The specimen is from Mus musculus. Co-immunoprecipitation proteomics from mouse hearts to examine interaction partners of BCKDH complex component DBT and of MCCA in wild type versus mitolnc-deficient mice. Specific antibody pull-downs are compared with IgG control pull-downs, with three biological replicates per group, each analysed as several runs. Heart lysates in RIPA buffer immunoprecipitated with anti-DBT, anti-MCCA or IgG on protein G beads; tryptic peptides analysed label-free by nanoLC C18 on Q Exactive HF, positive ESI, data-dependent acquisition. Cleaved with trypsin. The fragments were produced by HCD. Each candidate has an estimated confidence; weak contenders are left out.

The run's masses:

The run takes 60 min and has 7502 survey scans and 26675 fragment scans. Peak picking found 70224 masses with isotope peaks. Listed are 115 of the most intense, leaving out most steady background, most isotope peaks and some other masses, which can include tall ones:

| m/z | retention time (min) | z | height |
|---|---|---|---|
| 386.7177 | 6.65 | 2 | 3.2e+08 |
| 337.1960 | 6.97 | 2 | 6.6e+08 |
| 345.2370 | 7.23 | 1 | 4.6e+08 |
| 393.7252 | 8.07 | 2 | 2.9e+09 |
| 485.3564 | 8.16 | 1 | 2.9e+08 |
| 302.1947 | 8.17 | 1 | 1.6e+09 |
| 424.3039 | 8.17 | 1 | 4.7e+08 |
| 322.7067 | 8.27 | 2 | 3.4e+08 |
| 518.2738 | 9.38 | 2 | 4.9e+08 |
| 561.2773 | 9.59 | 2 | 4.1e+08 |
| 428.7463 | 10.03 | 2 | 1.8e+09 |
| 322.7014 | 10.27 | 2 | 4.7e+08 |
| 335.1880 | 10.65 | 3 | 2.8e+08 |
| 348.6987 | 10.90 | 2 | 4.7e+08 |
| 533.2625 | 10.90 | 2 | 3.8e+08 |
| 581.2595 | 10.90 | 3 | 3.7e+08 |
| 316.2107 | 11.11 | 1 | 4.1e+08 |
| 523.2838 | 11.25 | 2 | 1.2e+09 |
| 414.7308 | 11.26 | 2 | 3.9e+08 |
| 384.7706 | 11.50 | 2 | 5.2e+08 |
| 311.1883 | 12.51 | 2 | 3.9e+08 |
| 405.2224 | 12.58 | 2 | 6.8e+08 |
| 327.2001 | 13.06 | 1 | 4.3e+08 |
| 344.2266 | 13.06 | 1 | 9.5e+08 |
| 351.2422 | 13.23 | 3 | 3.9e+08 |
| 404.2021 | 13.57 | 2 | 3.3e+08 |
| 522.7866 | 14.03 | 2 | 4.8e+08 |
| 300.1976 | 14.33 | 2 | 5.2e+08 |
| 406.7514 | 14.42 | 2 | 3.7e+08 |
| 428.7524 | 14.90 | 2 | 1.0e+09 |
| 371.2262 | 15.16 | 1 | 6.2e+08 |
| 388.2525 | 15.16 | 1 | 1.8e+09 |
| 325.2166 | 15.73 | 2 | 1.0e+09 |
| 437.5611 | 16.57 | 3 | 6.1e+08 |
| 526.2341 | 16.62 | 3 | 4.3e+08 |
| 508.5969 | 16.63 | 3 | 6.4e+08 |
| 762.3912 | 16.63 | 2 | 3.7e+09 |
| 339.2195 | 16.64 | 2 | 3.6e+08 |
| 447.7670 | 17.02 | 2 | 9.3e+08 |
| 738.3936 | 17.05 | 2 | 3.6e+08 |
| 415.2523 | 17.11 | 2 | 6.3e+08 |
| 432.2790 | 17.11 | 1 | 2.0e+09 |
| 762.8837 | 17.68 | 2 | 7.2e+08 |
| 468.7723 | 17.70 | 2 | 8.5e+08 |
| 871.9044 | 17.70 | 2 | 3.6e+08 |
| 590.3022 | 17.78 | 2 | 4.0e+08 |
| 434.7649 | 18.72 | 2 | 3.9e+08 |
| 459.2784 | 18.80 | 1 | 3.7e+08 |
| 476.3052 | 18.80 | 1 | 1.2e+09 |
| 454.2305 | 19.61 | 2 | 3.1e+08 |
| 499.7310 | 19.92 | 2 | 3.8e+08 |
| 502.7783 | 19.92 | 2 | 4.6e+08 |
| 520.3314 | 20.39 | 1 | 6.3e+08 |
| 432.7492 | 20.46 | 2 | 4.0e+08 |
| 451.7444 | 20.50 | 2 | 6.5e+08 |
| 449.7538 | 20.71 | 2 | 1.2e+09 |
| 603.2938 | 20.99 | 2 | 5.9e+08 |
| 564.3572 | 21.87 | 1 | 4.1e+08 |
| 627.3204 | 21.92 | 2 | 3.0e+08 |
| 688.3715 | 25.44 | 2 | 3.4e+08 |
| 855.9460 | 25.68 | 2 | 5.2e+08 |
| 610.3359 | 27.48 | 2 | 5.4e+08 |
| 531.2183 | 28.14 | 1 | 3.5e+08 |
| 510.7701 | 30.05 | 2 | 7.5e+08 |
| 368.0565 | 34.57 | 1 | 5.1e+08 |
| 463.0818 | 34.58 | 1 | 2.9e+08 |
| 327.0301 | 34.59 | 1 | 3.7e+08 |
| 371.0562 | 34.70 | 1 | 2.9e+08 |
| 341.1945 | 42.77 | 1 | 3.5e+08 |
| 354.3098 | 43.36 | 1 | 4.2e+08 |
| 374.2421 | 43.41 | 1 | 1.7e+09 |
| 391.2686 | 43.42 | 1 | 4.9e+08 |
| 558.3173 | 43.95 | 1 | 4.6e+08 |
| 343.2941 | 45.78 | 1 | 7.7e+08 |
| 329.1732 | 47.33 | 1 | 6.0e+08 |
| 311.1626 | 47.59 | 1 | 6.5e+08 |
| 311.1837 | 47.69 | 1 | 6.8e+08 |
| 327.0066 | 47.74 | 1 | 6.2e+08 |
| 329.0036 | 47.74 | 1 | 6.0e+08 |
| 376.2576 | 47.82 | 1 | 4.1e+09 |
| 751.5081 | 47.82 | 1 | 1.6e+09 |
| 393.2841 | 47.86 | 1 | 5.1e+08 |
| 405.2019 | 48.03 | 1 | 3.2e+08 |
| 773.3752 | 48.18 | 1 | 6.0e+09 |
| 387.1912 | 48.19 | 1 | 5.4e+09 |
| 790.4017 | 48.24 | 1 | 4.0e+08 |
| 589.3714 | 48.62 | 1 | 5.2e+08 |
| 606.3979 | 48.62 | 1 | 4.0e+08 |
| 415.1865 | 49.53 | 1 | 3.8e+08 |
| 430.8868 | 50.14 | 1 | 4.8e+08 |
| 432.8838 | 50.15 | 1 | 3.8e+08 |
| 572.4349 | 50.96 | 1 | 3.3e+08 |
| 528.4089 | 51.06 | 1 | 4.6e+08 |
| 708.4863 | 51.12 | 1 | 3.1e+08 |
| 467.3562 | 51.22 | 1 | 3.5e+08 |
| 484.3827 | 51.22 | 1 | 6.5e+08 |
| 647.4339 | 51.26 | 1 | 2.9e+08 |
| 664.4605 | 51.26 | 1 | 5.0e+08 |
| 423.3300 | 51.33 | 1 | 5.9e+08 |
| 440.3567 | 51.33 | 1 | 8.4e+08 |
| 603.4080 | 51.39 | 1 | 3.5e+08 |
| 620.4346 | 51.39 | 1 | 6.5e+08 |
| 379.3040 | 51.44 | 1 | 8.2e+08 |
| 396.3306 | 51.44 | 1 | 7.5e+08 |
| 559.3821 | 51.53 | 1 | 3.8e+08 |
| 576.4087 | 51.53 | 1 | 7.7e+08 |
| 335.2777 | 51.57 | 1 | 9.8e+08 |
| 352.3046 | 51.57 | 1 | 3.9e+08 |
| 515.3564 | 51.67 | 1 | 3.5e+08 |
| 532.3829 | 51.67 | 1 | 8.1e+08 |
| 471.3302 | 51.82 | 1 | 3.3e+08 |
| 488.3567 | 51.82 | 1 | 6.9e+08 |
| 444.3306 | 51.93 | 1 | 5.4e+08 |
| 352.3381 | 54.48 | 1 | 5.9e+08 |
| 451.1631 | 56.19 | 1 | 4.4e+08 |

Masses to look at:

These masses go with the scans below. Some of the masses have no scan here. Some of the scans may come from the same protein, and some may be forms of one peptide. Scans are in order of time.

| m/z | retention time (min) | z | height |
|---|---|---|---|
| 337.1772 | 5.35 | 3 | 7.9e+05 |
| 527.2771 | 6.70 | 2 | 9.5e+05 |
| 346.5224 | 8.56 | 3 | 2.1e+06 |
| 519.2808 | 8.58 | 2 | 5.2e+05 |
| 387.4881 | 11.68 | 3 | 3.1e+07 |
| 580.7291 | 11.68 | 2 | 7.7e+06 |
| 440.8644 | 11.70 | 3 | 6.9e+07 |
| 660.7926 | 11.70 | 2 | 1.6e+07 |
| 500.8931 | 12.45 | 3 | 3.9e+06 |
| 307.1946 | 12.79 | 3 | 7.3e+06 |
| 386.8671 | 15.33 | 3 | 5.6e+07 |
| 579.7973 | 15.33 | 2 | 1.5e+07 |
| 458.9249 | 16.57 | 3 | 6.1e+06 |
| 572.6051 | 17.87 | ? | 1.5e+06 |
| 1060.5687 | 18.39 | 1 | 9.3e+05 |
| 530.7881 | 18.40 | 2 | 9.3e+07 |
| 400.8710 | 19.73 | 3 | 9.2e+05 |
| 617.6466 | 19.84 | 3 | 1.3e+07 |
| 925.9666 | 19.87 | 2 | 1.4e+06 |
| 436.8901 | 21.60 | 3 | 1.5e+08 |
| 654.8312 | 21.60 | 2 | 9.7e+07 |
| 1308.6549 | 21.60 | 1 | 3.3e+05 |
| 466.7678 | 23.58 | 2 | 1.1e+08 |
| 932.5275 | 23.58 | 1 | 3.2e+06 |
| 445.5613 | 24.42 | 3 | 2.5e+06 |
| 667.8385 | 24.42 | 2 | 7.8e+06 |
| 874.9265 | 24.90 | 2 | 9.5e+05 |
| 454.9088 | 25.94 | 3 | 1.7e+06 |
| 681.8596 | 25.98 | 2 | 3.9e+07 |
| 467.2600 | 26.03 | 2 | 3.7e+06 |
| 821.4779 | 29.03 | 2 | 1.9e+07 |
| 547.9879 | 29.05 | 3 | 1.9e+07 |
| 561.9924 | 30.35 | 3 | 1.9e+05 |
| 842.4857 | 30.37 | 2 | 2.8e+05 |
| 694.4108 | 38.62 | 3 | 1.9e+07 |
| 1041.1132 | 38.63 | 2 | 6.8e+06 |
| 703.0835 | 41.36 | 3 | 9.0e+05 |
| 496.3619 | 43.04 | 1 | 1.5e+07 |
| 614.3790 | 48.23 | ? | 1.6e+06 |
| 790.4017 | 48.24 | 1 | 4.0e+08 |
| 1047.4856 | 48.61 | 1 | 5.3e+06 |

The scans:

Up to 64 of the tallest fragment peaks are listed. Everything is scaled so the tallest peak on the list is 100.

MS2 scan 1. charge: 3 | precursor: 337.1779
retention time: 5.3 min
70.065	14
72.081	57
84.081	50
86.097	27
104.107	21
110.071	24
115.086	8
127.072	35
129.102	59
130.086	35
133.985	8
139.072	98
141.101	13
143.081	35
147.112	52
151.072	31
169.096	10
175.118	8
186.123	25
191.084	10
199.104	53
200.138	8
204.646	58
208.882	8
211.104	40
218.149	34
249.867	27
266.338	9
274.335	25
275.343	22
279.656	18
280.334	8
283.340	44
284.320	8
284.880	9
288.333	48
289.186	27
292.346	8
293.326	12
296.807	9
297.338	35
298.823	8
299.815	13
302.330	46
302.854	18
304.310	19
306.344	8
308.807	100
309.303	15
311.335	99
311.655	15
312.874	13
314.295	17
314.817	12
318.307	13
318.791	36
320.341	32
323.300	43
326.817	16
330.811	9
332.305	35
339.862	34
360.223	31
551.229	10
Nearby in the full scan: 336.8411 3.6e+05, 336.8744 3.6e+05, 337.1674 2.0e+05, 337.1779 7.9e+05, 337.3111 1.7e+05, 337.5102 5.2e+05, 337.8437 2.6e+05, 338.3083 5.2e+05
Likeliest peptide: SMK[Carbamidomethyl]M[Oxidation]VAAAK [0.30]; SM[Oxidation]K[Carbamidomethyl]MVAAAK [0.10]
The fragments leave the site open.
Peak labels (first sequence): 147.112 = y1, 218.149 = y2, 289.186 = y3, 360.223 = y4, 551.229 = b4, 129.102 = y1-H2O, 130.086 = y1-NH3, 200.138 = y2-H2O, 191.084 = a2, 72.081 = Imm-V, 84.081 = Imm-K-NH3

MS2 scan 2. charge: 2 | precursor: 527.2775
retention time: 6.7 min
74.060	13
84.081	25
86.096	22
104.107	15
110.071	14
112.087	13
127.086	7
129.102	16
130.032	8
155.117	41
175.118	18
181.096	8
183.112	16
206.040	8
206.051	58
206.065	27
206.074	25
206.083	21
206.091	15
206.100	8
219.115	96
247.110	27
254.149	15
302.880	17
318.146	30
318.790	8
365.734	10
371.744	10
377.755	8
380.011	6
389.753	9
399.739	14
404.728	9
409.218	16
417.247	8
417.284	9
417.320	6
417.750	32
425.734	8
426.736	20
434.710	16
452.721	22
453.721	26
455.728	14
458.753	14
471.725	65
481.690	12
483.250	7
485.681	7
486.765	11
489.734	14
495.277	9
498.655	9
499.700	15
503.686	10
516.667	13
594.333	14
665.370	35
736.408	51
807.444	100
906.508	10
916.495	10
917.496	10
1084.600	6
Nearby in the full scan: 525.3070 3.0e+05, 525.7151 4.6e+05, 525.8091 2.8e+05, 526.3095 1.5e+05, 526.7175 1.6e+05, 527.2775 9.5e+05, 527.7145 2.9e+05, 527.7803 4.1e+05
Likeliest peptide: M[Oxidation]VAAAK[Carbamidomethyl]YAR [0.90]
Peak labels: 175.118 = y1, 409.218 = y3, 594.333 = y4, 665.370 = y5, 736.408 = y6, 807.444 = y7, 906.508 = y8, 247.110 = b2, 318.146 = b3, 183.112 = b2-CH4SO, 254.149 = b3-CH4SO, 219.115 = a2, 495.277 = parent-CH4SO^2, 112.087 = Imm-R-NH3

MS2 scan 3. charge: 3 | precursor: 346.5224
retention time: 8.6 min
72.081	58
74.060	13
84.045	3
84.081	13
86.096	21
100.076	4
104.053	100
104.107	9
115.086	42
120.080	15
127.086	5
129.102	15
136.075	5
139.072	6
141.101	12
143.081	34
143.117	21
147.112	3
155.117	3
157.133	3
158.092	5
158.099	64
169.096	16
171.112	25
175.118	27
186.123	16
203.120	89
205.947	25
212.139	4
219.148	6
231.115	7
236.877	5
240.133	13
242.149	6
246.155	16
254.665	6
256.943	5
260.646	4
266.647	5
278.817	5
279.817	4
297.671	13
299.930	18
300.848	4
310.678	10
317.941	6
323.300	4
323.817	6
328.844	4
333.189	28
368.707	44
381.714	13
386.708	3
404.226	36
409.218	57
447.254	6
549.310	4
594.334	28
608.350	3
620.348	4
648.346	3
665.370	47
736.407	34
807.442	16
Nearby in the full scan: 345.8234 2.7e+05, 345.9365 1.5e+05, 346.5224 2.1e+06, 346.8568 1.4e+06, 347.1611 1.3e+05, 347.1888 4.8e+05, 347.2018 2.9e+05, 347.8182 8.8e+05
Against scan 2, this peptide measures about 16.00 Da lighter. The peaks in common include that scan's y1, y3, y4, y5, y6 and y7. Moved by the same mass: scan 2's b2 to 231.115.
Likeliest peptide: MVAAAK[Carbamidomethyl]YAR [0.90]
Peak labels: 175.118 = y1, 246.155 = y2, 409.218 = y3, 594.334 = y4, 297.671 = y4^2, 665.370 = y5, 333.189 = y5^2, 736.407 = y6, 368.707 = y6^2, 807.442 = y7, 404.226 = y7^2, 231.115 = b2, 158.092 = y1-NH3, 648.346 = y5-NH3, 203.120 = a2, 115.086 = int. AA-CO, 143.081 = int. AA, 143.117 = int. VA-CO, 171.112 = int. VA, 242.149 = int. VAA, 72.081 = Imm-V, 104.053 = Imm-M, 136.075 = Imm-Y

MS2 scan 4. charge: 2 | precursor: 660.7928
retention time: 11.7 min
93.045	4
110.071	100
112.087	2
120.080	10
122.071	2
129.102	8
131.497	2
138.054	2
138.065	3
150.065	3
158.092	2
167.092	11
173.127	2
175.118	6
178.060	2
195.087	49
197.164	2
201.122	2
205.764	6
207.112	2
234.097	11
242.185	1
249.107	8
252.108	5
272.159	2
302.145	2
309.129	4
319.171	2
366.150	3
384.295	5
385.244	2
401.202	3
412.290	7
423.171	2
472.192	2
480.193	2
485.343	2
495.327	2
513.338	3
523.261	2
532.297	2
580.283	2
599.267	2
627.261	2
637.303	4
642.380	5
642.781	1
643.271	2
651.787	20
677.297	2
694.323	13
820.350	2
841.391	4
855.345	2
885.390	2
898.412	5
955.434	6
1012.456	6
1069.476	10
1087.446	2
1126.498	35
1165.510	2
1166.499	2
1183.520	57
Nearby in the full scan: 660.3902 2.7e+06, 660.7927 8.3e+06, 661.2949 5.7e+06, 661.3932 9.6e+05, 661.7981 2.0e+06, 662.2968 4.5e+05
Likeliest peptide: HGGGGGGFGGGGFGSR [0.99]
Peak labels: 175.118 = y1, 319.171 = y3, 523.261 = y5, 580.283 = y6, 637.303 = y7, 694.323 = y8, 841.391 = y9, 898.412 = y10, 955.434 = y11, 1012.456 = y12, 1069.476 = y13, 1126.498 = y14, 1183.520 = y15, 195.087 = b2, 252.108 = b3, 309.129 = b4, 366.150 = b5, 423.171 = b6, 480.193 = b7, 627.261 = b8, 855.345 = b12, 158.092 = y1-NH3, 302.145 = y3-NH3, 677.297 = y8-NH3, 1165.510 = y15-H2O, 1166.499 = y15-NH3, 234.097 = b3-H2O, 167.092 = a2, 599.267 = a8, 651.787 = parent-H2O^2, 110.071 = Imm-H, 112.087 = Imm-R-NH3, 120.080 = Imm-F

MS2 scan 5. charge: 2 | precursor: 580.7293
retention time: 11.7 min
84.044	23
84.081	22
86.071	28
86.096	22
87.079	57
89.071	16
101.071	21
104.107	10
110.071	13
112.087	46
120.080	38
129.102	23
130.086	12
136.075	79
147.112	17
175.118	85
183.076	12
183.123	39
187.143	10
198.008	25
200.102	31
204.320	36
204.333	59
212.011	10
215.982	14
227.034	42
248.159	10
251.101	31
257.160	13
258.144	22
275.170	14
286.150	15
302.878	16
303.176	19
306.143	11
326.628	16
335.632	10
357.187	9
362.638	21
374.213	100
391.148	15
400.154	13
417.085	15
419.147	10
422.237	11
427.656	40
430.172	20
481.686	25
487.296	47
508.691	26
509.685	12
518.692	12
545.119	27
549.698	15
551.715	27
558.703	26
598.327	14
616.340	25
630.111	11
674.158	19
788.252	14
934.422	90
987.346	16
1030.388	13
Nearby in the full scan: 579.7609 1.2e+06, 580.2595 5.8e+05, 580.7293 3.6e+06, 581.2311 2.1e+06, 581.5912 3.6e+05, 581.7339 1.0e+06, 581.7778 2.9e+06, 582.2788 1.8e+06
Likeliest peptide: AQYEEIAQR with an iron(III) ion in place of three protons (+52.911 Da) (unlocalised) [0.90]
Peak labels: 175.118 = y1, 303.176 = y2, 374.213 = y3, 487.296 = y4, 616.340 = y5, 200.102 = b2, 545.119 = b4, 674.158 = b5, 286.150 = y2-NH3, 357.187 = y3-NH3, 598.327 = y5-H2O, 183.076 = b2-NH3, 84.044 = Imm-E-H2O, 86.096 = Imm-L/I, 101.071 = Imm-Q, 112.087 = Imm-R-NH3, 136.075 = Imm-Y

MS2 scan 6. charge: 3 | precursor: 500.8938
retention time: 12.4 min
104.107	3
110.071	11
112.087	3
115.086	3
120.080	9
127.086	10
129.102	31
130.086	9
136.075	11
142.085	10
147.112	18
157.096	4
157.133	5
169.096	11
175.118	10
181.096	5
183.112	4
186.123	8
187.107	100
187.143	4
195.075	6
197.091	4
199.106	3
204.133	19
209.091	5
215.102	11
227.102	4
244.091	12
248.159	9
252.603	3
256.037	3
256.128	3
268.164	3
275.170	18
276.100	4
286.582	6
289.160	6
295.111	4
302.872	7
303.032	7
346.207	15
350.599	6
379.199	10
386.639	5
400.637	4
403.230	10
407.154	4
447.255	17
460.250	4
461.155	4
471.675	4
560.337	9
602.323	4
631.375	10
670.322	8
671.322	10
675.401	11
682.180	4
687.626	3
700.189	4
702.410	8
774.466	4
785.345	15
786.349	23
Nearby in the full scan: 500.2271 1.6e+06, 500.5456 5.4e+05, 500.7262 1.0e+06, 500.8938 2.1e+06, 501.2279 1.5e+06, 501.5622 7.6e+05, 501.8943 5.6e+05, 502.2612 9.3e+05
Likeliest peptide: QM[Oxidation]KNEVAALTAAGK with an iron(III) ion in place of three protons (+52.911 Da) (unlocalised) [0.90]
Peak labels: 147.112 = y1, 204.133 = y2, 275.170 = y3, 346.207 = y4, 447.255 = y5, 560.337 = y6, 631.375 = y7, 702.410 = y8, 276.100 = b2, 700.189 = b5, 350.599 = b5^2, 129.102 = y1-H2O, 130.086 = y1-NH3, 186.123 = y2-H2O, 187.107 = y2-NH3, 682.180 = b5-H2O

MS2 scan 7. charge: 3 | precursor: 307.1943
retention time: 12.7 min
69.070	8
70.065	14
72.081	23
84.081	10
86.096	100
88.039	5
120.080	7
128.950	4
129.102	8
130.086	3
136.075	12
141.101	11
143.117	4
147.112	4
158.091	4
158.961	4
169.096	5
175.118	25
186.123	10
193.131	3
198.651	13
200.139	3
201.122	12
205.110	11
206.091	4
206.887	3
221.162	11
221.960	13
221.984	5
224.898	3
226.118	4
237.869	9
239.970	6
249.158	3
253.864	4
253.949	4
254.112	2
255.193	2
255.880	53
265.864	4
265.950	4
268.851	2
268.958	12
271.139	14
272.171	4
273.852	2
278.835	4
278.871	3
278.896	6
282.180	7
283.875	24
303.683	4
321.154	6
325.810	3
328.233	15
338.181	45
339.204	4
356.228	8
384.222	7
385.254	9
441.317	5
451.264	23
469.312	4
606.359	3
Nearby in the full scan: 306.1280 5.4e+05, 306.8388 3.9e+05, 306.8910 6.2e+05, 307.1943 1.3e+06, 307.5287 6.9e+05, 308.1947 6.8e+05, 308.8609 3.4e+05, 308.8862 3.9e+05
Likeliest peptide: IK[Carbamidomethyl]GILYR [0.60]
Peak labels: 175.118 = y1, 338.181 = y2, 451.264 = y3, 356.228 = b3, 469.312 = b4, 158.091 = y1-NH3, 321.154 = y2-NH3, 282.180 = b2-NH3, 141.101 = b2-H2O^2, 339.204 = b3-NH3, 328.233 = a3, 441.317 = a4, 86.096 = Imm-L/I, 136.075 = Imm-Y

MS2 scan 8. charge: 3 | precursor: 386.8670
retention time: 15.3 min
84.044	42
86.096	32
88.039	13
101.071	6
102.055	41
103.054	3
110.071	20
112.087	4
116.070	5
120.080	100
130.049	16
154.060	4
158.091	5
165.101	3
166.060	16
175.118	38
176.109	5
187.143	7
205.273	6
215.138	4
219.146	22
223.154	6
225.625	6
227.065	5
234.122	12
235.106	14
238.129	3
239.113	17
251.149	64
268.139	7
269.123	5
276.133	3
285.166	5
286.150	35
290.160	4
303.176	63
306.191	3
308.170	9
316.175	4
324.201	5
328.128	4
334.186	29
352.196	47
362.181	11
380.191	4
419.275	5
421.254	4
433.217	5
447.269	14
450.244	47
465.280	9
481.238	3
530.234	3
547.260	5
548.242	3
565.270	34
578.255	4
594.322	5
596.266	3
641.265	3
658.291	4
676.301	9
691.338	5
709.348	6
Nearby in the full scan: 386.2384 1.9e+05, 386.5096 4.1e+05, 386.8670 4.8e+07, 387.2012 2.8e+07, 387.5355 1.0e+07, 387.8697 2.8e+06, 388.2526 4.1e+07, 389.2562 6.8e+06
Likeliest peptide: IHTLEDFQR [0.99]
Peak labels: 175.118 = y1, 303.176 = y2, 450.244 = y3, 225.625 = y3^2, 565.270 = y4, 251.149 = b2, 352.196 = b3, 465.280 = b4, 594.322 = b5, 709.348 = b6, 158.091 = y1-NH3, 285.166 = y2-H2O, 286.150 = y2-NH3, 433.217 = y3-NH3, 547.260 = y4-H2O, 548.242 = y4-NH3, 676.301 = y5-H2O, 334.186 = b3-H2O, 447.269 = b4-H2O, 691.338 = b6-H2O, 223.154 = a2, 324.201 = a3, 187.143 = int. TL-CO, 215.138 = int. TL, 239.113 = int. HT, 276.133 = int. FQ, 481.238 = int. HTLE, 84.044 = Imm-E-H2O, 86.096 = Imm-L/I, 88.039 = Imm-D, 101.071 = Imm-Q, 102.055 = Imm-E, 110.071 = Imm-H, 112.087 = Imm-R-NH3, 120.080 = Imm-F

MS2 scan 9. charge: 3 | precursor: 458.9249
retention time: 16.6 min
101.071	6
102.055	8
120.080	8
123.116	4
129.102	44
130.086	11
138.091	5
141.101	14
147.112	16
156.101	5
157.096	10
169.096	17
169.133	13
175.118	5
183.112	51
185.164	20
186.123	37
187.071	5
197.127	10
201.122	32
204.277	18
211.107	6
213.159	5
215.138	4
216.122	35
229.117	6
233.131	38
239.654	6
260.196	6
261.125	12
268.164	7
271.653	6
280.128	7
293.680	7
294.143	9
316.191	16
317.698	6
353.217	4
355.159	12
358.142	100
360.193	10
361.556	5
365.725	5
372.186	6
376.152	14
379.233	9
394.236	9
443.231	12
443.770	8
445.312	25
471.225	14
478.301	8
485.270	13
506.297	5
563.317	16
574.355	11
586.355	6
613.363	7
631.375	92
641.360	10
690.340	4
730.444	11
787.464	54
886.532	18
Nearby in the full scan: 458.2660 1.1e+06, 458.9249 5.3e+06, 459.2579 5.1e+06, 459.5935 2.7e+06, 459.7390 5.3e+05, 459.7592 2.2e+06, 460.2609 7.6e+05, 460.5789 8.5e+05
Likeliest peptide: EVM[Oxidation]IVGVGEK[Carbamidomethyl]IK [0.90]
Peak labels: 147.112 = y1, 260.196 = y2, 445.312 = y3, 574.355 = y4, 631.375 = y5, 316.191 = y5^2, 730.444 = y6, 365.725 = y6^2, 787.464 = y7, 394.236 = y7^2, 886.532 = y8, 443.770 = y8^2, 229.117 = b2, 376.152 = b3, 129.102 = y1-H2O, 130.086 = y1-NH3, 613.363 = y5-H2O, 211.107 = b2-H2O, 358.142 = b3-H2O, 471.225 = b4-H2O, 102.055 = a1, 201.122 = a2, 157.096 = int. VG, 185.164 = int. IV-CO, 187.071 = int. GE, 213.159 = int. IV, 233.131 = int. M[Oxidation]I-CO, 261.125 = int. M[Oxidation]I, 360.193 = int. VM[Oxidation]I, 372.186 = int. GEK[Carbamidomethyl], 485.270 = int. GEK[Carbamidomethyl]I

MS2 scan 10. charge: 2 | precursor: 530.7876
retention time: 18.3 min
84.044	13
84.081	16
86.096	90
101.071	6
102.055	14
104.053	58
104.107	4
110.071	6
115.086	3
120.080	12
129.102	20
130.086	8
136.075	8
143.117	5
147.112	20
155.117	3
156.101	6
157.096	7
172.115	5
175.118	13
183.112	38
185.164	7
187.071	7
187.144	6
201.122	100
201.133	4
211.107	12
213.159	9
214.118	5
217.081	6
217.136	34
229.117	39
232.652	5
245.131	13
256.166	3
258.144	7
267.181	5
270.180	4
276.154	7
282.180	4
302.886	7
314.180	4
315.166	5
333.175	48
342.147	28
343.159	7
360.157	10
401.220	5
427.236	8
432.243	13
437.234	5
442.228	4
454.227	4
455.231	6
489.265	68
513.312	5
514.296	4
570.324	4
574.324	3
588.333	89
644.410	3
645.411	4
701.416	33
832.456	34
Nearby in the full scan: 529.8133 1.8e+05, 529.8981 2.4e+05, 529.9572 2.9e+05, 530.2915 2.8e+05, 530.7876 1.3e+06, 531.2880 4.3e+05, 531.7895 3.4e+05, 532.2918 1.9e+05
Likeliest peptide: EVMIVGVGEK [0.99]
Peak labels: 147.112 = y1, 276.154 = y2, 333.175 = y3, 432.243 = y4, 489.265 = y5, 588.333 = y6, 701.416 = y7, 832.456 = y8, 229.117 = b2, 360.157 = b3, 129.102 = y1-H2O, 130.086 = y1-NH3, 258.144 = y2-H2O, 315.166 = y3-H2O, 570.324 = y6-H2O, 211.107 = b2-H2O, 342.147 = b3-H2O, 455.231 = b4-H2O, 102.055 = a1, 201.122 = a2, 157.096 = int. VG, 185.164 = int. IV-CO, 187.071 = int. GE, 213.159 = int. IV, 214.118 = int. GVG, 217.136 = int. MI-CO, 245.131 = int. MI, 256.166 = int. VGV, 270.180 = int. IVG, 343.159 = int. GVGE, 401.220 = int. MIVG, 84.044 = Imm-E-H2O, 84.081 = Imm-K-NH3, 86.096 = Imm-L/I, 104.053 = Imm-M

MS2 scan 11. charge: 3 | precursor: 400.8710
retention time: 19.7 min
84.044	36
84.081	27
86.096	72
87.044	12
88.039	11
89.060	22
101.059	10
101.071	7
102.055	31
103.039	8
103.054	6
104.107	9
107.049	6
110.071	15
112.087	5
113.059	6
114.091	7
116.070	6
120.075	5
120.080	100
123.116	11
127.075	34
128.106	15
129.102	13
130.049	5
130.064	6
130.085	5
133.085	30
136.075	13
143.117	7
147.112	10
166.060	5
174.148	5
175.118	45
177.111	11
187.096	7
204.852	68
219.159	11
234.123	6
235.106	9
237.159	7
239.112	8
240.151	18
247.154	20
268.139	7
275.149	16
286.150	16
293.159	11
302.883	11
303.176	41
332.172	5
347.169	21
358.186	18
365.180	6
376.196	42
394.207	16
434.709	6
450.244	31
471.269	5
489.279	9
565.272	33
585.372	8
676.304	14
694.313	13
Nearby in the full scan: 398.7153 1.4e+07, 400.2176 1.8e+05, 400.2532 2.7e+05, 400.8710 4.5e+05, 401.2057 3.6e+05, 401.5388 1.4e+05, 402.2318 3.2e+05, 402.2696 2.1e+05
Compared with scan 8, the neutral mass is about 42.01 Da heavier. The peaks in common include that scan's y1, y2, y3 and y4. Moved by the same mass: scan 8's b2 to 293.159, b3 to 394.207.
Likeliest peptide: [Acetyl]-IHTLEDFQR [0.90]
Peak labels: 175.118 = y1, 303.176 = y2, 450.244 = y3, 565.272 = y4, 694.313 = y5, 293.159 = b2, 394.207 = b3, 286.150 = y2-NH3, 676.304 = y5-H2O, 275.149 = b2-H2O, 376.196 = b3-H2O, 489.279 = b4-H2O, 128.106 = a1, 239.112 = int. HT, 84.044 = Imm-E-H2O, 86.096 = Imm-L/I, 88.039 = Imm-D, 101.071 = Imm-Q, 102.055 = Imm-E, 110.071 = Imm-H, 112.087 = Imm-R-NH3, 120.080 = Imm-F

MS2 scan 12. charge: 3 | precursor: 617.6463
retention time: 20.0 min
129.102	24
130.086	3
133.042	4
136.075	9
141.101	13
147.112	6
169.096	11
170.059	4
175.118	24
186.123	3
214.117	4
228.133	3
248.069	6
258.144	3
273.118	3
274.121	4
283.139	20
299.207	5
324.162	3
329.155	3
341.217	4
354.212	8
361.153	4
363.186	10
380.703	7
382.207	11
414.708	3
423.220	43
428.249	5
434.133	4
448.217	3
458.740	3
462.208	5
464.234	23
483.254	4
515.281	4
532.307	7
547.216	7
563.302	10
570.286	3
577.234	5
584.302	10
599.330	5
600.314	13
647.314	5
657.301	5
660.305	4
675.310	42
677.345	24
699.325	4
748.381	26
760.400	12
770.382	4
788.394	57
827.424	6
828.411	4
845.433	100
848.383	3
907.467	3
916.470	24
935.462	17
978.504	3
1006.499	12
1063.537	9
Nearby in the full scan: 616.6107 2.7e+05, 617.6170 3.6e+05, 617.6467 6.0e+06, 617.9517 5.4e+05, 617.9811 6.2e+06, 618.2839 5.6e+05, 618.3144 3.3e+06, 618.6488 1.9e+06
Likeliest peptide: KLGESC[Carbamidomethyl]IFAPANVTSEK [0.98]
Peak labels: 147.112 = y1, 363.186 = y3, 464.234 = y4, 563.302 = y5, 677.345 = y6, 748.381 = y7, 845.433 = y8, 423.220 = y8^2, 916.470 = y9, 458.740 = y9^2, 1063.537 = y10, 299.207 = b3, 428.249 = b4, 515.281 = b5, 258.144 = b5^2, 675.310 = b6, 788.394 = b7, 935.462 = b8, 1006.499 = b9, 129.102 = y1-H2O, 130.086 = y1-NH3, 827.424 = y8-H2O, 828.411 = y8-NH3, 414.708 = y8-NH3^2, 141.101 = b3-H2O^2, 657.301 = b6-H2O, 329.155 = b6-H2O^2, 770.382 = b7-H2O, 647.314 = a6, 760.400 = a7, 907.467 = a8, 978.504 = a9, 169.096 = int. AP, 186.123 = int. NV-CO, 214.117 = int. NV, 248.069 = int. SC[Carbamidomethyl], 274.121 = int. C[Carbamidomethyl]I, 283.139 = int. PAN, 361.153 = int. SC[Carbamidomethyl]I, 382.207 = int. PANV, 434.133 = int. GESC[Carbamidomethyl], 483.254 = int. PANVT, 570.286 = int. PANVTS, 133.042 = Imm-C(cam)

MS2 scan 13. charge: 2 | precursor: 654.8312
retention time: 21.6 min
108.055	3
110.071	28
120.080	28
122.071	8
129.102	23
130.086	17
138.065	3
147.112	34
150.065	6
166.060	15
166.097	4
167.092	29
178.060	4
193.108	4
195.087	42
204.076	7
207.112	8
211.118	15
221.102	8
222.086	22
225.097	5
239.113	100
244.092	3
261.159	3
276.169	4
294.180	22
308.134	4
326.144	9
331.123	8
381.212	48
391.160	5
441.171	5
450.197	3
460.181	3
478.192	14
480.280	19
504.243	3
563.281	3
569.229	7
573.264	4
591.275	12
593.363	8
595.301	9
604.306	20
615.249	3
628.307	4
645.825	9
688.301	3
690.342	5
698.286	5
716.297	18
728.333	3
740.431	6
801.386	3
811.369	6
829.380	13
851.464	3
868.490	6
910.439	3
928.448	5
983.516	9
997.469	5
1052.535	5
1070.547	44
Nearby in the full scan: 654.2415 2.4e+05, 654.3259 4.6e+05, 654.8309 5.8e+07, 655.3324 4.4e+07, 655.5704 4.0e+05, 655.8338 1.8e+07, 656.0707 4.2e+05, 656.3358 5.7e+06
Likeliest peptide: THSDQFLVSFK [0.99]
Peak labels: 147.112 = y1, 294.180 = y2, 381.212 = y3, 480.280 = y4, 593.363 = y5, 740.431 = y6, 868.490 = y7, 983.516 = y8, 1070.547 = y9, 604.306 = y10^2, 239.113 = b2, 326.144 = b3, 441.171 = b4, 569.229 = b5, 716.297 = b6, 829.380 = b7, 928.448 = b8, 129.102 = y1-H2O, 130.086 = y1-NH3, 276.169 = y2-H2O, 851.464 = y7-NH3, 1052.535 = y9-H2O, 595.301 = y10-H2O^2, 221.102 = b2-H2O, 308.134 = b3-H2O, 698.286 = b6-H2O, 811.369 = b7-H2O, 910.439 = b8-H2O, 997.469 = b9-H2O, 573.264 = b10-NH3^2, 211.118 = a2, 688.301 = a6, 801.386 = a7, 645.825 = parent-H2O^2, 225.097 = int. HS, 244.092 = int. DQ, 261.159 = int. FL, 331.123 = int. SDQ, 391.160 = int. DQF, 478.192 = int. SDQF, 504.243 = int. DQFL, 110.071 = Imm-H, 120.080 = Imm-F

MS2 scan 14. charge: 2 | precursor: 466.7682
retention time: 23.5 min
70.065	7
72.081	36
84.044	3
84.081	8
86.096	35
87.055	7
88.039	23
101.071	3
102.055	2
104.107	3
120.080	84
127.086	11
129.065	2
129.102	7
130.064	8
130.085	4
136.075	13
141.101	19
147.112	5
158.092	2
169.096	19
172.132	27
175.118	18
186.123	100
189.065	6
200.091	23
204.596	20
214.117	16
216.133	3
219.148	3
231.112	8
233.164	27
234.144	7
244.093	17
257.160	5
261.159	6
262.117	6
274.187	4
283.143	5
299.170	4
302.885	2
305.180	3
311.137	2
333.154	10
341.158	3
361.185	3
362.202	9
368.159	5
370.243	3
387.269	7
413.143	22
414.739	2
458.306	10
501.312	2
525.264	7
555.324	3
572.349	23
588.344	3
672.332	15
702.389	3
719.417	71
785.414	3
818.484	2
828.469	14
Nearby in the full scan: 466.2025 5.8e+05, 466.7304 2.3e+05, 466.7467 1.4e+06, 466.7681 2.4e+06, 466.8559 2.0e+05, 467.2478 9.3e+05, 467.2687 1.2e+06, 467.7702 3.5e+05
Likeliest peptide: NVFNALVR [0.99]
Peak labels: 175.118 = y1, 274.187 = y2, 387.269 = y3, 458.306 = y4, 572.349 = y5, 719.417 = y6, 818.484 = y7, 214.117 = b2, 361.185 = b3, 158.092 = y1-NH3, 257.160 = y2-NH3, 370.243 = y3-NH3, 555.324 = y5-NH3, 702.389 = y6-NH3, 87.055 = a1, 186.123 = a2, 262.117 = int. FN, 299.170 = int. NAL, 333.154 = int. FNA, 72.081 = Imm-V, 86.096 = Imm-L/I, 120.080 = Imm-F

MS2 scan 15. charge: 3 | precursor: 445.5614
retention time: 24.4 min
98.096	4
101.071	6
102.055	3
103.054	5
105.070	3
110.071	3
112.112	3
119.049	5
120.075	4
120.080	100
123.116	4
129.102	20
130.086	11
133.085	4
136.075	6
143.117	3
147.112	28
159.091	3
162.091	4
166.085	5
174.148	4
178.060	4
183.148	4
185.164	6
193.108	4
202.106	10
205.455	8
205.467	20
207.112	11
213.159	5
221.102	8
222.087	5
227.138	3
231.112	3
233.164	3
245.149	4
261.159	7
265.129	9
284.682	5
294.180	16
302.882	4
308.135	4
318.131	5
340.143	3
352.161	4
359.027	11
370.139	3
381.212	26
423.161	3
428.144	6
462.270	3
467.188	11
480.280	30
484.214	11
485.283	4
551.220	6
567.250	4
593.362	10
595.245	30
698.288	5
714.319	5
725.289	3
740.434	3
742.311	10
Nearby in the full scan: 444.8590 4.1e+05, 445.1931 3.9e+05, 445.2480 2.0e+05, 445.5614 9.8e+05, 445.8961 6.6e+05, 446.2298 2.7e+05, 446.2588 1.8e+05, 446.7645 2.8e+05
Relative to scan 13, this peptide measures about 26.01 Da heavier. Recurring here: that scan's y1, y2, y3, y4, y5 and y6. Shifted by that mass: that scan's b2 to 265.129, b3 to 352.161, b4 to 467.188, b5 to 595.245, b6 to 742.311.
Likeliest peptide: [Delta:H(2)C(2)]-THSDQFLVSFK [0.85]
Peak labels: 147.112 = y1, 294.180 = y2, 381.212 = y3, 480.280 = y4, 593.362 = y5, 740.434 = y6, 265.129 = b2, 352.161 = b3, 467.188 = b4, 595.245 = b5, 742.311 = b6, 129.102 = y1-H2O, 130.086 = y1-NH3, 462.270 = y4-H2O, 725.289 = b6-NH3, 567.250 = a5, 714.319 = a6, 185.164 = int. LV-CO, 213.159 = int. LV, 233.164 = int. FL-CO, 261.159 = int. FL, 101.071 = Imm-Q, 110.071 = Imm-H, 120.080 = Imm-F

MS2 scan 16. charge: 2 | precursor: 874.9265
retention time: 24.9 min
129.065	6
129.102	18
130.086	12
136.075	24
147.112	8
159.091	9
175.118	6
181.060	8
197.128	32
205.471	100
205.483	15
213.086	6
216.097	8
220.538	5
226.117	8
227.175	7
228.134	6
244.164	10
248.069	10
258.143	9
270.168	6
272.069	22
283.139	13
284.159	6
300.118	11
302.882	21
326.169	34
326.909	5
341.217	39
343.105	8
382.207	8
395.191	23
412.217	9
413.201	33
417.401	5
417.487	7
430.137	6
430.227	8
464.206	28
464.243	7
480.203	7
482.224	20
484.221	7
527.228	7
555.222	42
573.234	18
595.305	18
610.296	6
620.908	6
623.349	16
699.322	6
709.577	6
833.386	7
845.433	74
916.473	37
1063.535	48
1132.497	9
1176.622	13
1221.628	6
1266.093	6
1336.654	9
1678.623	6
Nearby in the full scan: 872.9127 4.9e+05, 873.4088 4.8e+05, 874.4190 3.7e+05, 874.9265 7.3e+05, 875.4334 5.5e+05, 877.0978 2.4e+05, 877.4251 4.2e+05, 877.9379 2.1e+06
Against scan 12, this peptide measures about 102.08 Da lighter. Recurring here: scan 12's y1, y8, y9 and y10. Moved by the same mass: scan 12's b3 to 197.128 (b2 here), b4 to 326.169 (b3 here), b5 to 413.201 (b4 here), b6 to 573.234 (b5 here), b8 to 833.386 (b7 here).
Likeliest peptide: [Delta:H(2)C(2)]-LGESC[Carbamidomethyl]IFAPANVTSEK [0.85]
Peak labels: 147.112 = y1, 845.433 = y8, 916.473 = y9, 1063.535 = y10, 1176.622 = y11, 1336.654 = y12, 197.128 = b2, 326.169 = b3, 413.201 = b4, 573.234 = b5, 833.386 = b7, 129.102 = y1-H2O, 130.086 = y1-NH3, 258.143 = y2-H2O, 395.191 = b4-H2O, 555.222 = b5-H2O, 248.069 = int. SC[Carbamidomethyl], 283.139 = int. PAN, 382.207 = int. PANV

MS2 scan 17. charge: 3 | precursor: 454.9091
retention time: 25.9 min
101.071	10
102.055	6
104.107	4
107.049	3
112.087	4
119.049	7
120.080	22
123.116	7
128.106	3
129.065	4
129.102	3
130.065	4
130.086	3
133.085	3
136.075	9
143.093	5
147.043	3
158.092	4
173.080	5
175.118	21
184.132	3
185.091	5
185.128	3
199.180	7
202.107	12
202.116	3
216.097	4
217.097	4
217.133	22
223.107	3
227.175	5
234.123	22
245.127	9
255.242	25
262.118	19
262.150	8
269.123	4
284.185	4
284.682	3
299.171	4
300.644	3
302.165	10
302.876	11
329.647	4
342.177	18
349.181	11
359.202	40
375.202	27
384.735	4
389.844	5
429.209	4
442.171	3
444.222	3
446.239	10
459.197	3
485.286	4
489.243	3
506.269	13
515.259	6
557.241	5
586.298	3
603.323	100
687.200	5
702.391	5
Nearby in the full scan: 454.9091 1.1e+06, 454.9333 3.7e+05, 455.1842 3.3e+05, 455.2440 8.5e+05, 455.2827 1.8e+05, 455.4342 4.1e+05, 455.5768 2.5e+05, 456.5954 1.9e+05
Likeliest peptide: NFLASQVPFPSR [0.99]
Peak labels: 175.118 = y1, 262.150 = y2, 359.202 = y3, 506.269 = y4, 603.323 = y5, 302.165 = y5^2, 702.391 = y6, 262.118 = b2, 375.202 = b3, 446.239 = b4, 158.092 = y1-NH3, 245.127 = y2-NH3, 342.177 = y3-NH3, 489.243 = y4-NH3, 586.298 = y5-NH3, 429.209 = b4-NH3, 515.259 = b5-H2O, 234.123 = a2, 185.091 = int. PS, 185.128 = int. LA, 216.097 = int. SQ, 101.071 = Imm-Q, 112.087 = Imm-R-NH3, 120.080 = Imm-F

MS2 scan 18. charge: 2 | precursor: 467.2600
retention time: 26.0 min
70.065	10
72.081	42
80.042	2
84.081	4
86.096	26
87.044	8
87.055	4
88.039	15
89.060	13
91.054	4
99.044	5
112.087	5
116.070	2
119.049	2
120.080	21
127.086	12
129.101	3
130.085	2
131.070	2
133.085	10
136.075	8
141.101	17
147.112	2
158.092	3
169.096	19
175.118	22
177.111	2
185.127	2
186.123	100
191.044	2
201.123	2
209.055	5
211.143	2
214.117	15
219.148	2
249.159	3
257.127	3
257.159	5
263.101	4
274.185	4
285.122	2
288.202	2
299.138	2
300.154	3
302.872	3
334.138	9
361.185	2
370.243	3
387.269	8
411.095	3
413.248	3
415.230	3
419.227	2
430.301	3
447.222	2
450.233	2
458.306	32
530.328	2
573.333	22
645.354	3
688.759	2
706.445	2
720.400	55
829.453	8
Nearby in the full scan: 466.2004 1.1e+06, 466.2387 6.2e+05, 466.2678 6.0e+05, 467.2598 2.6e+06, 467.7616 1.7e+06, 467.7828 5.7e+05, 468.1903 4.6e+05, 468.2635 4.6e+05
Relative to scan 14, the neutral mass is about 0.98 Da heavier. The peaks in common include scan 14's b2, b3, y1, y2, y3 and y4. Shifted by that mass: scan 14's y5 to 573.333, y6 to 720.400.
Likeliest peptide: NVFN[Deamidated]ALVR [0.99]
Peak labels: 175.118 = y1, 274.185 = y2, 387.269 = y3, 458.306 = y4, 573.333 = y5, 720.400 = y6, 214.117 = b2, 361.185 = b3, 158.092 = y1-NH3, 257.159 = y2-NH3, 370.243 = y3-NH3, 87.055 = a1, 186.123 = a2, 185.127 = int. AL, 263.101 = int. FN[Deamidated], 300.154 = int. N[Deamidated]AL, 334.138 = int. FN[Deamidated]A, 447.222 = int. FN[Deamidated]AL, 72.081 = Imm-V, 86.096 = Imm-L/I, 112.087 = Imm-R-NH3, 120.080 = Imm-F

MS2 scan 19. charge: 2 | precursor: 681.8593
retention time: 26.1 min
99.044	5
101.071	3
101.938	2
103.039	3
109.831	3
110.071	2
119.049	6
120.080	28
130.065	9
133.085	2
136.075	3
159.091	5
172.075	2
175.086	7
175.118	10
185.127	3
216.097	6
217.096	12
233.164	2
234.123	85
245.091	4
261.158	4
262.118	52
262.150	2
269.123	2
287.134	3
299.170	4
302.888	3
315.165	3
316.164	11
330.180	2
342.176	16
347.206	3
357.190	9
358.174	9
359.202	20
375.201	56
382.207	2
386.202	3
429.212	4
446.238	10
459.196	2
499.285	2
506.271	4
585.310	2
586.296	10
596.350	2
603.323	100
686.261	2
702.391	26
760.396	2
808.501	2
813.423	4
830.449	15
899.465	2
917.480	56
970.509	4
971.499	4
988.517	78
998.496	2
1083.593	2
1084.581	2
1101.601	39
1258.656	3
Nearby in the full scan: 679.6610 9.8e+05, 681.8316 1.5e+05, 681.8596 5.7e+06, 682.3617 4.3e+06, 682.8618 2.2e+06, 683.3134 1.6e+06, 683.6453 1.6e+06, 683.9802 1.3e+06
Same neutral mass as scan 17, in a different charge state and at about the same time. Recurring here: scan 17's b3, b4, y1, y2, y3, y4, y5 and y6.
Likeliest peptide: NFLASQVPFPSR [0.99]
Peak labels: 175.118 = y1, 262.150 = y2, 359.202 = y3, 506.271 = y4, 603.323 = y5, 702.391 = y6, 830.449 = y7, 917.480 = y8, 988.517 = y9, 1101.601 = y10, 262.118 = b2, 375.201 = b3, 446.238 = b4, 760.396 = b7, 342.176 = y3-NH3, 585.310 = y5-H2O, 586.296 = y5-NH3, 813.423 = y7-NH3, 899.465 = y8-H2O, 970.509 = y9-H2O, 971.499 = y9-NH3, 1083.593 = y10-H2O, 1084.581 = y10-NH3, 245.091 = b2-NH3, 357.190 = b3-H2O, 358.174 = b3-NH3, 429.212 = b4-NH3, 234.123 = a2, 347.206 = a3, 185.127 = int. LA, 216.097 = int. SQ, 233.164 = int. FL-CO, 261.158 = int. FL, 269.123 = int. ASQ-H2O, 287.134 = int. ASQ, 315.165 = int. SQV, 386.202 = int. ASQV, 101.071 = Imm-Q, 120.080 = Imm-F

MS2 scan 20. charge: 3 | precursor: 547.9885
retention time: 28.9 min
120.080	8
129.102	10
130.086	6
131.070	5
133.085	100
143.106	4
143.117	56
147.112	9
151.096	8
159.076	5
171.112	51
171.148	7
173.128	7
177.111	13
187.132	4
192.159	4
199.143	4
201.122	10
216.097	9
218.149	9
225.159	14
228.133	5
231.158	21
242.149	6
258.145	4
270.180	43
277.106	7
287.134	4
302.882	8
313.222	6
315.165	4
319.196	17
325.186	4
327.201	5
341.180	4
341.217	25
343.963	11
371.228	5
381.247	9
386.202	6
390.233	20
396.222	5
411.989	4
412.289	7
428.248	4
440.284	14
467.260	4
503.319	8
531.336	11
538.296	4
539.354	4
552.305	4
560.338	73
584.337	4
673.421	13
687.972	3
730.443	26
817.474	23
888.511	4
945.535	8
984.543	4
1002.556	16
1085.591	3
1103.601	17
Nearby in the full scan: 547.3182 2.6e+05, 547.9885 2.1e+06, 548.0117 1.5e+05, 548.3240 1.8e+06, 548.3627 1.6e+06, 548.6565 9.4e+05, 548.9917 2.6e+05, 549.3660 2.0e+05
Likeliest peptide: GLVAVVTGGASGLGLATAK [0.99]
Peak labels: 147.112 = y1, 218.149 = y2, 319.196 = y3, 390.233 = y4, 503.319 = y5, 560.338 = y6, 673.421 = y7, 730.443 = y8, 817.474 = y9, 888.511 = y10, 945.535 = y11, 1002.556 = y12, 1103.601 = y13, 552.305 = y13^2, 171.112 = b2, 270.180 = b3, 341.217 = b4, 440.284 = b5, 539.354 = b6, 129.102 = y1-H2O, 130.086 = y1-NH3, 201.122 = y2-NH3, 151.096 = y3-H2O^2, 984.543 = y12-H2O, 1085.591 = y13-H2O, 143.117 = a2, 313.222 = a4, 412.289 = a5, 159.076 = int. TG, 171.148 = int. VV-CO, 199.143 = int. VV, 216.097 = int. TGG, 228.133 = int. GLG, 242.149 = int. GLA, 258.145 = int. VTG, 287.134 = int. TGGA, 315.165 = int. VTGG, 371.228 = int. AVVT

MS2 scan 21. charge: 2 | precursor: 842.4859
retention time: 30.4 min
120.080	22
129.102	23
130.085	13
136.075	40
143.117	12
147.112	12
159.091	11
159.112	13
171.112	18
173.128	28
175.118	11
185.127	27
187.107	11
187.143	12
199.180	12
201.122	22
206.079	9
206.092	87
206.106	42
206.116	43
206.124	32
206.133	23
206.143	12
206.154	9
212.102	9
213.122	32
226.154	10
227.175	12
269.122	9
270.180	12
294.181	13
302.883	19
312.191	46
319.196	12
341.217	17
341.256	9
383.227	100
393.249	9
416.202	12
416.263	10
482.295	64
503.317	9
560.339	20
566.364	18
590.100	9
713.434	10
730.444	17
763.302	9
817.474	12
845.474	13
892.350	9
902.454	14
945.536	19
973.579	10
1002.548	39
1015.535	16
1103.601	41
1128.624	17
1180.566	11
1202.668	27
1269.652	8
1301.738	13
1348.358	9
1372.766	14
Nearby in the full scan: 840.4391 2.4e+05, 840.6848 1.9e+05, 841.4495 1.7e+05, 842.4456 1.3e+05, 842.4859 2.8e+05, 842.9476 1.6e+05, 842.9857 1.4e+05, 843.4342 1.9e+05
Compared with scan 20, this peptide measures about 42.01 Da heavier. Recurring here: scan 20's y3, y5, y6, y8, y9, y11, y12 and y13. Shifted by that mass: that scan's b2 to 213.122, b3 to 312.191, b4 to 383.227, b5 to 482.295.
Likeliest peptide: [Acetyl]-GLVAVVTGGASGLGLATAK [0.85]
Peak labels: 147.112 = y1, 319.196 = y3, 503.317 = y5, 560.339 = y6, 730.444 = y8, 817.474 = y9, 945.536 = y11, 1002.548 = y12, 1103.601 = y13, 1202.668 = y14, 1301.738 = y15, 1372.766 = y16, 213.122 = b2, 312.191 = b3, 383.227 = b4, 482.295 = b5, 129.102 = y1-H2O, 130.085 = y1-NH3, 201.122 = y2-NH3, 294.181 = b3-H2O, 185.127 = a2, 143.117 = int. VA-CO, 171.112 = int. VA, 270.180 = int. VAV, 341.217 = int. GLGL

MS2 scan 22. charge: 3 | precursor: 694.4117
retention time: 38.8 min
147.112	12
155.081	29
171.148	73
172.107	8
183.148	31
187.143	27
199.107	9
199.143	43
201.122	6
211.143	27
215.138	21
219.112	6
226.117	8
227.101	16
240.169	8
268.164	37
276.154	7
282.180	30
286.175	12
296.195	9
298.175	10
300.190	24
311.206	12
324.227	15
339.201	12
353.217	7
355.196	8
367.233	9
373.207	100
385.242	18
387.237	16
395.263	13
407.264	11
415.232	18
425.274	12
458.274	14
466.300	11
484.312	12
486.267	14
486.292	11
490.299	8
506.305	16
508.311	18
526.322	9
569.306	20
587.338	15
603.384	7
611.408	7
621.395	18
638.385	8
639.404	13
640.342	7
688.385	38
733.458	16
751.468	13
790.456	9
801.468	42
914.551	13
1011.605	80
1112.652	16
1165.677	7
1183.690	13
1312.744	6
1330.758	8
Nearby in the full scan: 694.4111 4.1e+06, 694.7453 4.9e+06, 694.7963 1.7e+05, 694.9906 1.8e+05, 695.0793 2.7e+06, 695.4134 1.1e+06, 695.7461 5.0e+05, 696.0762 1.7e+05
Likeliest peptide: VVTIAPGLFATPLLTTLPEK [0.99]
Peak labels: 147.112 = y1, 276.154 = y2, 373.207 = y3, 486.292 = y4, 587.338 = y5, 688.385 = y6, 801.468 = y7, 914.551 = y8, 1011.605 = y9, 506.305 = y9^2, 1112.652 = y10, 1183.690 = y11, 1330.758 = y12, 199.143 = b2, 300.190 = b3, 484.312 = b5, 638.385 = b7, 751.468 = b8, 355.196 = y3-H2O, 1165.677 = y11-H2O, 1312.744 = y12-H2O, 790.456 = y15-H2O^2, 282.180 = b3-H2O, 395.263 = b4-H2O, 466.300 = b5-H2O, 733.458 = b8-H2O, 171.148 = a2, 155.081 = int. PG, 183.148 = int. PL-CO, 187.143 = int. TI-CO, 199.107 = int. TP, 201.122 = int. VT, 211.143 = int. PL, 215.138 = int. TI, 219.112 = int. FA, 226.117 = int. APG, 227.101 = int. PE, 268.164 = int. PGL, 286.175 = int. TIA, 324.227 = int. PLL, 339.201 = int. IAPG, 385.242 = int. VTIA, 415.232 = int. PGLF, 425.274 = int. TPLL, 486.267 = int. PGLFA, 526.322 = int. PLLTT, 639.404 = int. PLLTTL

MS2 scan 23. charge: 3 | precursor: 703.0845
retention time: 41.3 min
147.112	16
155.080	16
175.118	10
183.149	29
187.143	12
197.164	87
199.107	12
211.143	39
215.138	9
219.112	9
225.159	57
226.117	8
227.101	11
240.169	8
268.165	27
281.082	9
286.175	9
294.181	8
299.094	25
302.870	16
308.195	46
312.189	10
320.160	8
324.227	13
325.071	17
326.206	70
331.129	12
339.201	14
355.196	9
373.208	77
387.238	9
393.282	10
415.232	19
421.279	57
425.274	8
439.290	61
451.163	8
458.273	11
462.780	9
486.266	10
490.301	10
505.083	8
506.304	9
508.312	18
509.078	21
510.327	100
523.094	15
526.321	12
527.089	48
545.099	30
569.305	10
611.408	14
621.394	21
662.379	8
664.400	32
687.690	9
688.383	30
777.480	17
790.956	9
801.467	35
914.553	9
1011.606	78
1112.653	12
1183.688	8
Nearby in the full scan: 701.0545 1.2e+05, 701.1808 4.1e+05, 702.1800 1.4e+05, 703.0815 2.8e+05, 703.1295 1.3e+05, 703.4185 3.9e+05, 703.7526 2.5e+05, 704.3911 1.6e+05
Relative to scan 22, this peptide measures about 26.02 Da heavier. The peaks in common include that scan's y3, y6, y7, y8, y9, y9^2, y10 and y11. Moved by the same mass: scan 22's b2 to 225.159, b3 to 326.206, b5 to 510.327, b7 to 664.400, b8 to 777.480.
Likeliest peptide: [Delta:H(2)C(2)]-VVTIAPGLFATPLLTTLPEK [0.90]
Peak labels: 147.112 = y1, 373.208 = y3, 688.383 = y6, 801.467 = y7, 914.553 = y8, 1011.606 = y9, 506.304 = y9^2, 1112.653 = y10, 1183.688 = y11, 225.159 = b2, 326.206 = b3, 439.290 = b4, 510.327 = b5, 664.400 = b7, 777.480 = b8, 355.196 = y3-H2O, 308.195 = b3-H2O, 421.279 = b4-H2O, 197.164 = a2, 155.080 = int. PG, 183.149 = int. PL-CO, 187.143 = int. TI-CO, 199.107 = int. TP, 211.143 = int. PL, 215.138 = int. TI, 219.112 = int. FA, 226.117 = int. APG, 227.101 = int. PE, 268.165 = int. PGL, 286.175 = int. TIA, 294.181 = int. TPL-H2O, 312.189 = int. TPL, 320.160 = int. FAT, 324.227 = int. PLL, 339.201 = int. IAPG, 415.232 = int. PGLF, 425.274 = int. TPLL, 486.266 = int. PGLFA, 526.321 = int. PLLTT

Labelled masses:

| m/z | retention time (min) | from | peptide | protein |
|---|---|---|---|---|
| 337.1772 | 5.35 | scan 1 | SMK[Carbamidomethyl]M[Oxidation]VAAAK (only a guess) | Atp5f1c, if the peptide is right |
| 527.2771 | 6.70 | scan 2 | M[Oxidation]VAAAK[Carbamidomethyl]YAR | Atp5f1c |
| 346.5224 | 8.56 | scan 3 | MVAAAK[Carbamidomethyl]YAR | Atp5f1c |
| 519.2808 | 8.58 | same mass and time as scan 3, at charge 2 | MVAAAK[Carbamidomethyl]YAR | Atp5f1c |
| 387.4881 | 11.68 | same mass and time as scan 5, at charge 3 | AQYEEIAQR + an iron(III) ion in place of three protons (+52.911 Da) (site open) | KRT2 of Homo sapiens (or a close relative), a contaminant |
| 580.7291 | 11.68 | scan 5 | AQYEEIAQR + an iron(III) ion in place of three protons (+52.911 Da) (site open) | KRT2 of Homo sapiens (or a close relative), a contaminant |
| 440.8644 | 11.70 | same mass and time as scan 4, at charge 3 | HGGGGGGFGGGGFGSR | KRT2 of Homo sapiens (or a close relative), a contaminant |
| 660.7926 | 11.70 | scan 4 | HGGGGGGFGGGGFGSR | KRT2 of Homo sapiens (or a close relative), a contaminant |
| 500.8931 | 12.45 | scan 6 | QM[Oxidation]KNEVAALTAAGK with an iron(III) ion in place of three protons (+52.911 Da) (unlocalised) | Atp5f1c |
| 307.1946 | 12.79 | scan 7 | IK[Carbamidomethyl]GILYR (uncertain) | Atp5f1c, if the peptide is right |
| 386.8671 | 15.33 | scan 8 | IHTLEDFQR | Hsd17b10 |
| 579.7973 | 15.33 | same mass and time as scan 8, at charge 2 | IHTLEDFQR | Hsd17b10 |
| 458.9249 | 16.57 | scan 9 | EVM[Oxidation]IVGVGEK[Carbamidomethyl]IK | Atp5f1c |
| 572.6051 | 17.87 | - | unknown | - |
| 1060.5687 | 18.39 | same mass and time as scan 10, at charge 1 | EVMIVGVGEK | Atp5f1c |
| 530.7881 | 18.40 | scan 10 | EVMIVGVGEK | Atp5f1c |
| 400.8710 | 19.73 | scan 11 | [Acetyl]-IHTLEDFQR | Hsd17b10 |
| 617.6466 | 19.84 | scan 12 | KLGESC[Carbamidomethyl]IFAPANVTSEK | Hsd17b10 |
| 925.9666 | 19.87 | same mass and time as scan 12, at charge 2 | KLGESC[Carbamidomethyl]IFAPANVTSEK | Hsd17b10 |
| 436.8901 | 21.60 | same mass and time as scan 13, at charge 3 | THSDQFLVSFK | Atp5f1c |
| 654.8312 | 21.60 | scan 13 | THSDQFLVSFK | Atp5f1c |
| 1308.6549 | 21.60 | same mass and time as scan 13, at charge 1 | THSDQFLVSFK | Atp5f1c |
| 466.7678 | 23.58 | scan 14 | NVFNALVR | Slc25a11 |
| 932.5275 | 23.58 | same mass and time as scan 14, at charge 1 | NVFNALVR | Slc25a11 |
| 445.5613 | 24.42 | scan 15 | [Delta:H(2)C(2)]-THSDQFLVSFK | Atp5f1c |
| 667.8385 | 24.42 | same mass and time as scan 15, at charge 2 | [Delta:H(2)C(2)]-THSDQFLVSFK | Atp5f1c |
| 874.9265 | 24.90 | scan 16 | [Delta:H(2)C(2)]-LGESC[Carbamidomethyl]IFAPANVTSEK | Hsd17b10 |
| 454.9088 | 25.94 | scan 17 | NFLASQVPFPSR | Hsd17b10 |
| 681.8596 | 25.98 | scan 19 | NFLASQVPFPSR | Hsd17b10 |
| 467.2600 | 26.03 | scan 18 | NVFN[Deamidated]ALVR | Slc25a11 |
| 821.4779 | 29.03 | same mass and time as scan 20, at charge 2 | GLVAVVTGGASGLGLATAK | a variant or close relative of Hsd17b10 |
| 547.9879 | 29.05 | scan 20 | GLVAVVTGGASGLGLATAK | a variant or close relative of Hsd17b10 |
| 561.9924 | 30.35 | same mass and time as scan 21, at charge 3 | [Acetyl]-GLVAVVTGGASGLGLATAK | a variant or close relative of Hsd17b10 |
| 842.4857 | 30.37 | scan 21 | [Acetyl]-GLVAVVTGGASGLGLATAK | a variant or close relative of Hsd17b10 |
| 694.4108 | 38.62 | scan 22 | VVTIAPGLFATPLLTTLPEK | Hsd17b10 |
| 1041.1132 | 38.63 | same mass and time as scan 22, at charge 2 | VVTIAPGLFATPLLTTLPEK | Hsd17b10 |
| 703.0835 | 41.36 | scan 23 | [Delta:H(2)C(2)]-VVTIAPGLFATPLLTTLPEK | Hsd17b10 |
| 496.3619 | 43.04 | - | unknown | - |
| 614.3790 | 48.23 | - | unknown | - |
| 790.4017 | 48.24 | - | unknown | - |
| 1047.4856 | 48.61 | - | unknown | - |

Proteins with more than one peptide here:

- Scans 2, 3, 6, 9, 10, 13 and 15: 5 peptides of ATP synthase F(1) complex subunit gamma, mitochondrial (Atp5f1c, Q91VR2). These scans cover residues 50-58, 113-138 and 144-154 of its 298 residues. Scans 1 and 7 may belong here too.
- Scans 4 and 5: 2 peptides of Keratin, type II cytoskeletal 2 epidermal (KRT2, P35908, Homo sapiens), a common contaminant. These scans cover residues 46-61 and 354-362 of its 639 residues.
- Scans 8, 11, 12, 16, 17, 19, 20, 21, 22 and 23: 6 peptides of 3-hydroxyacyl-CoA dehydrogenase type-2 (Hsd17b10, O08756) or of its close relatives.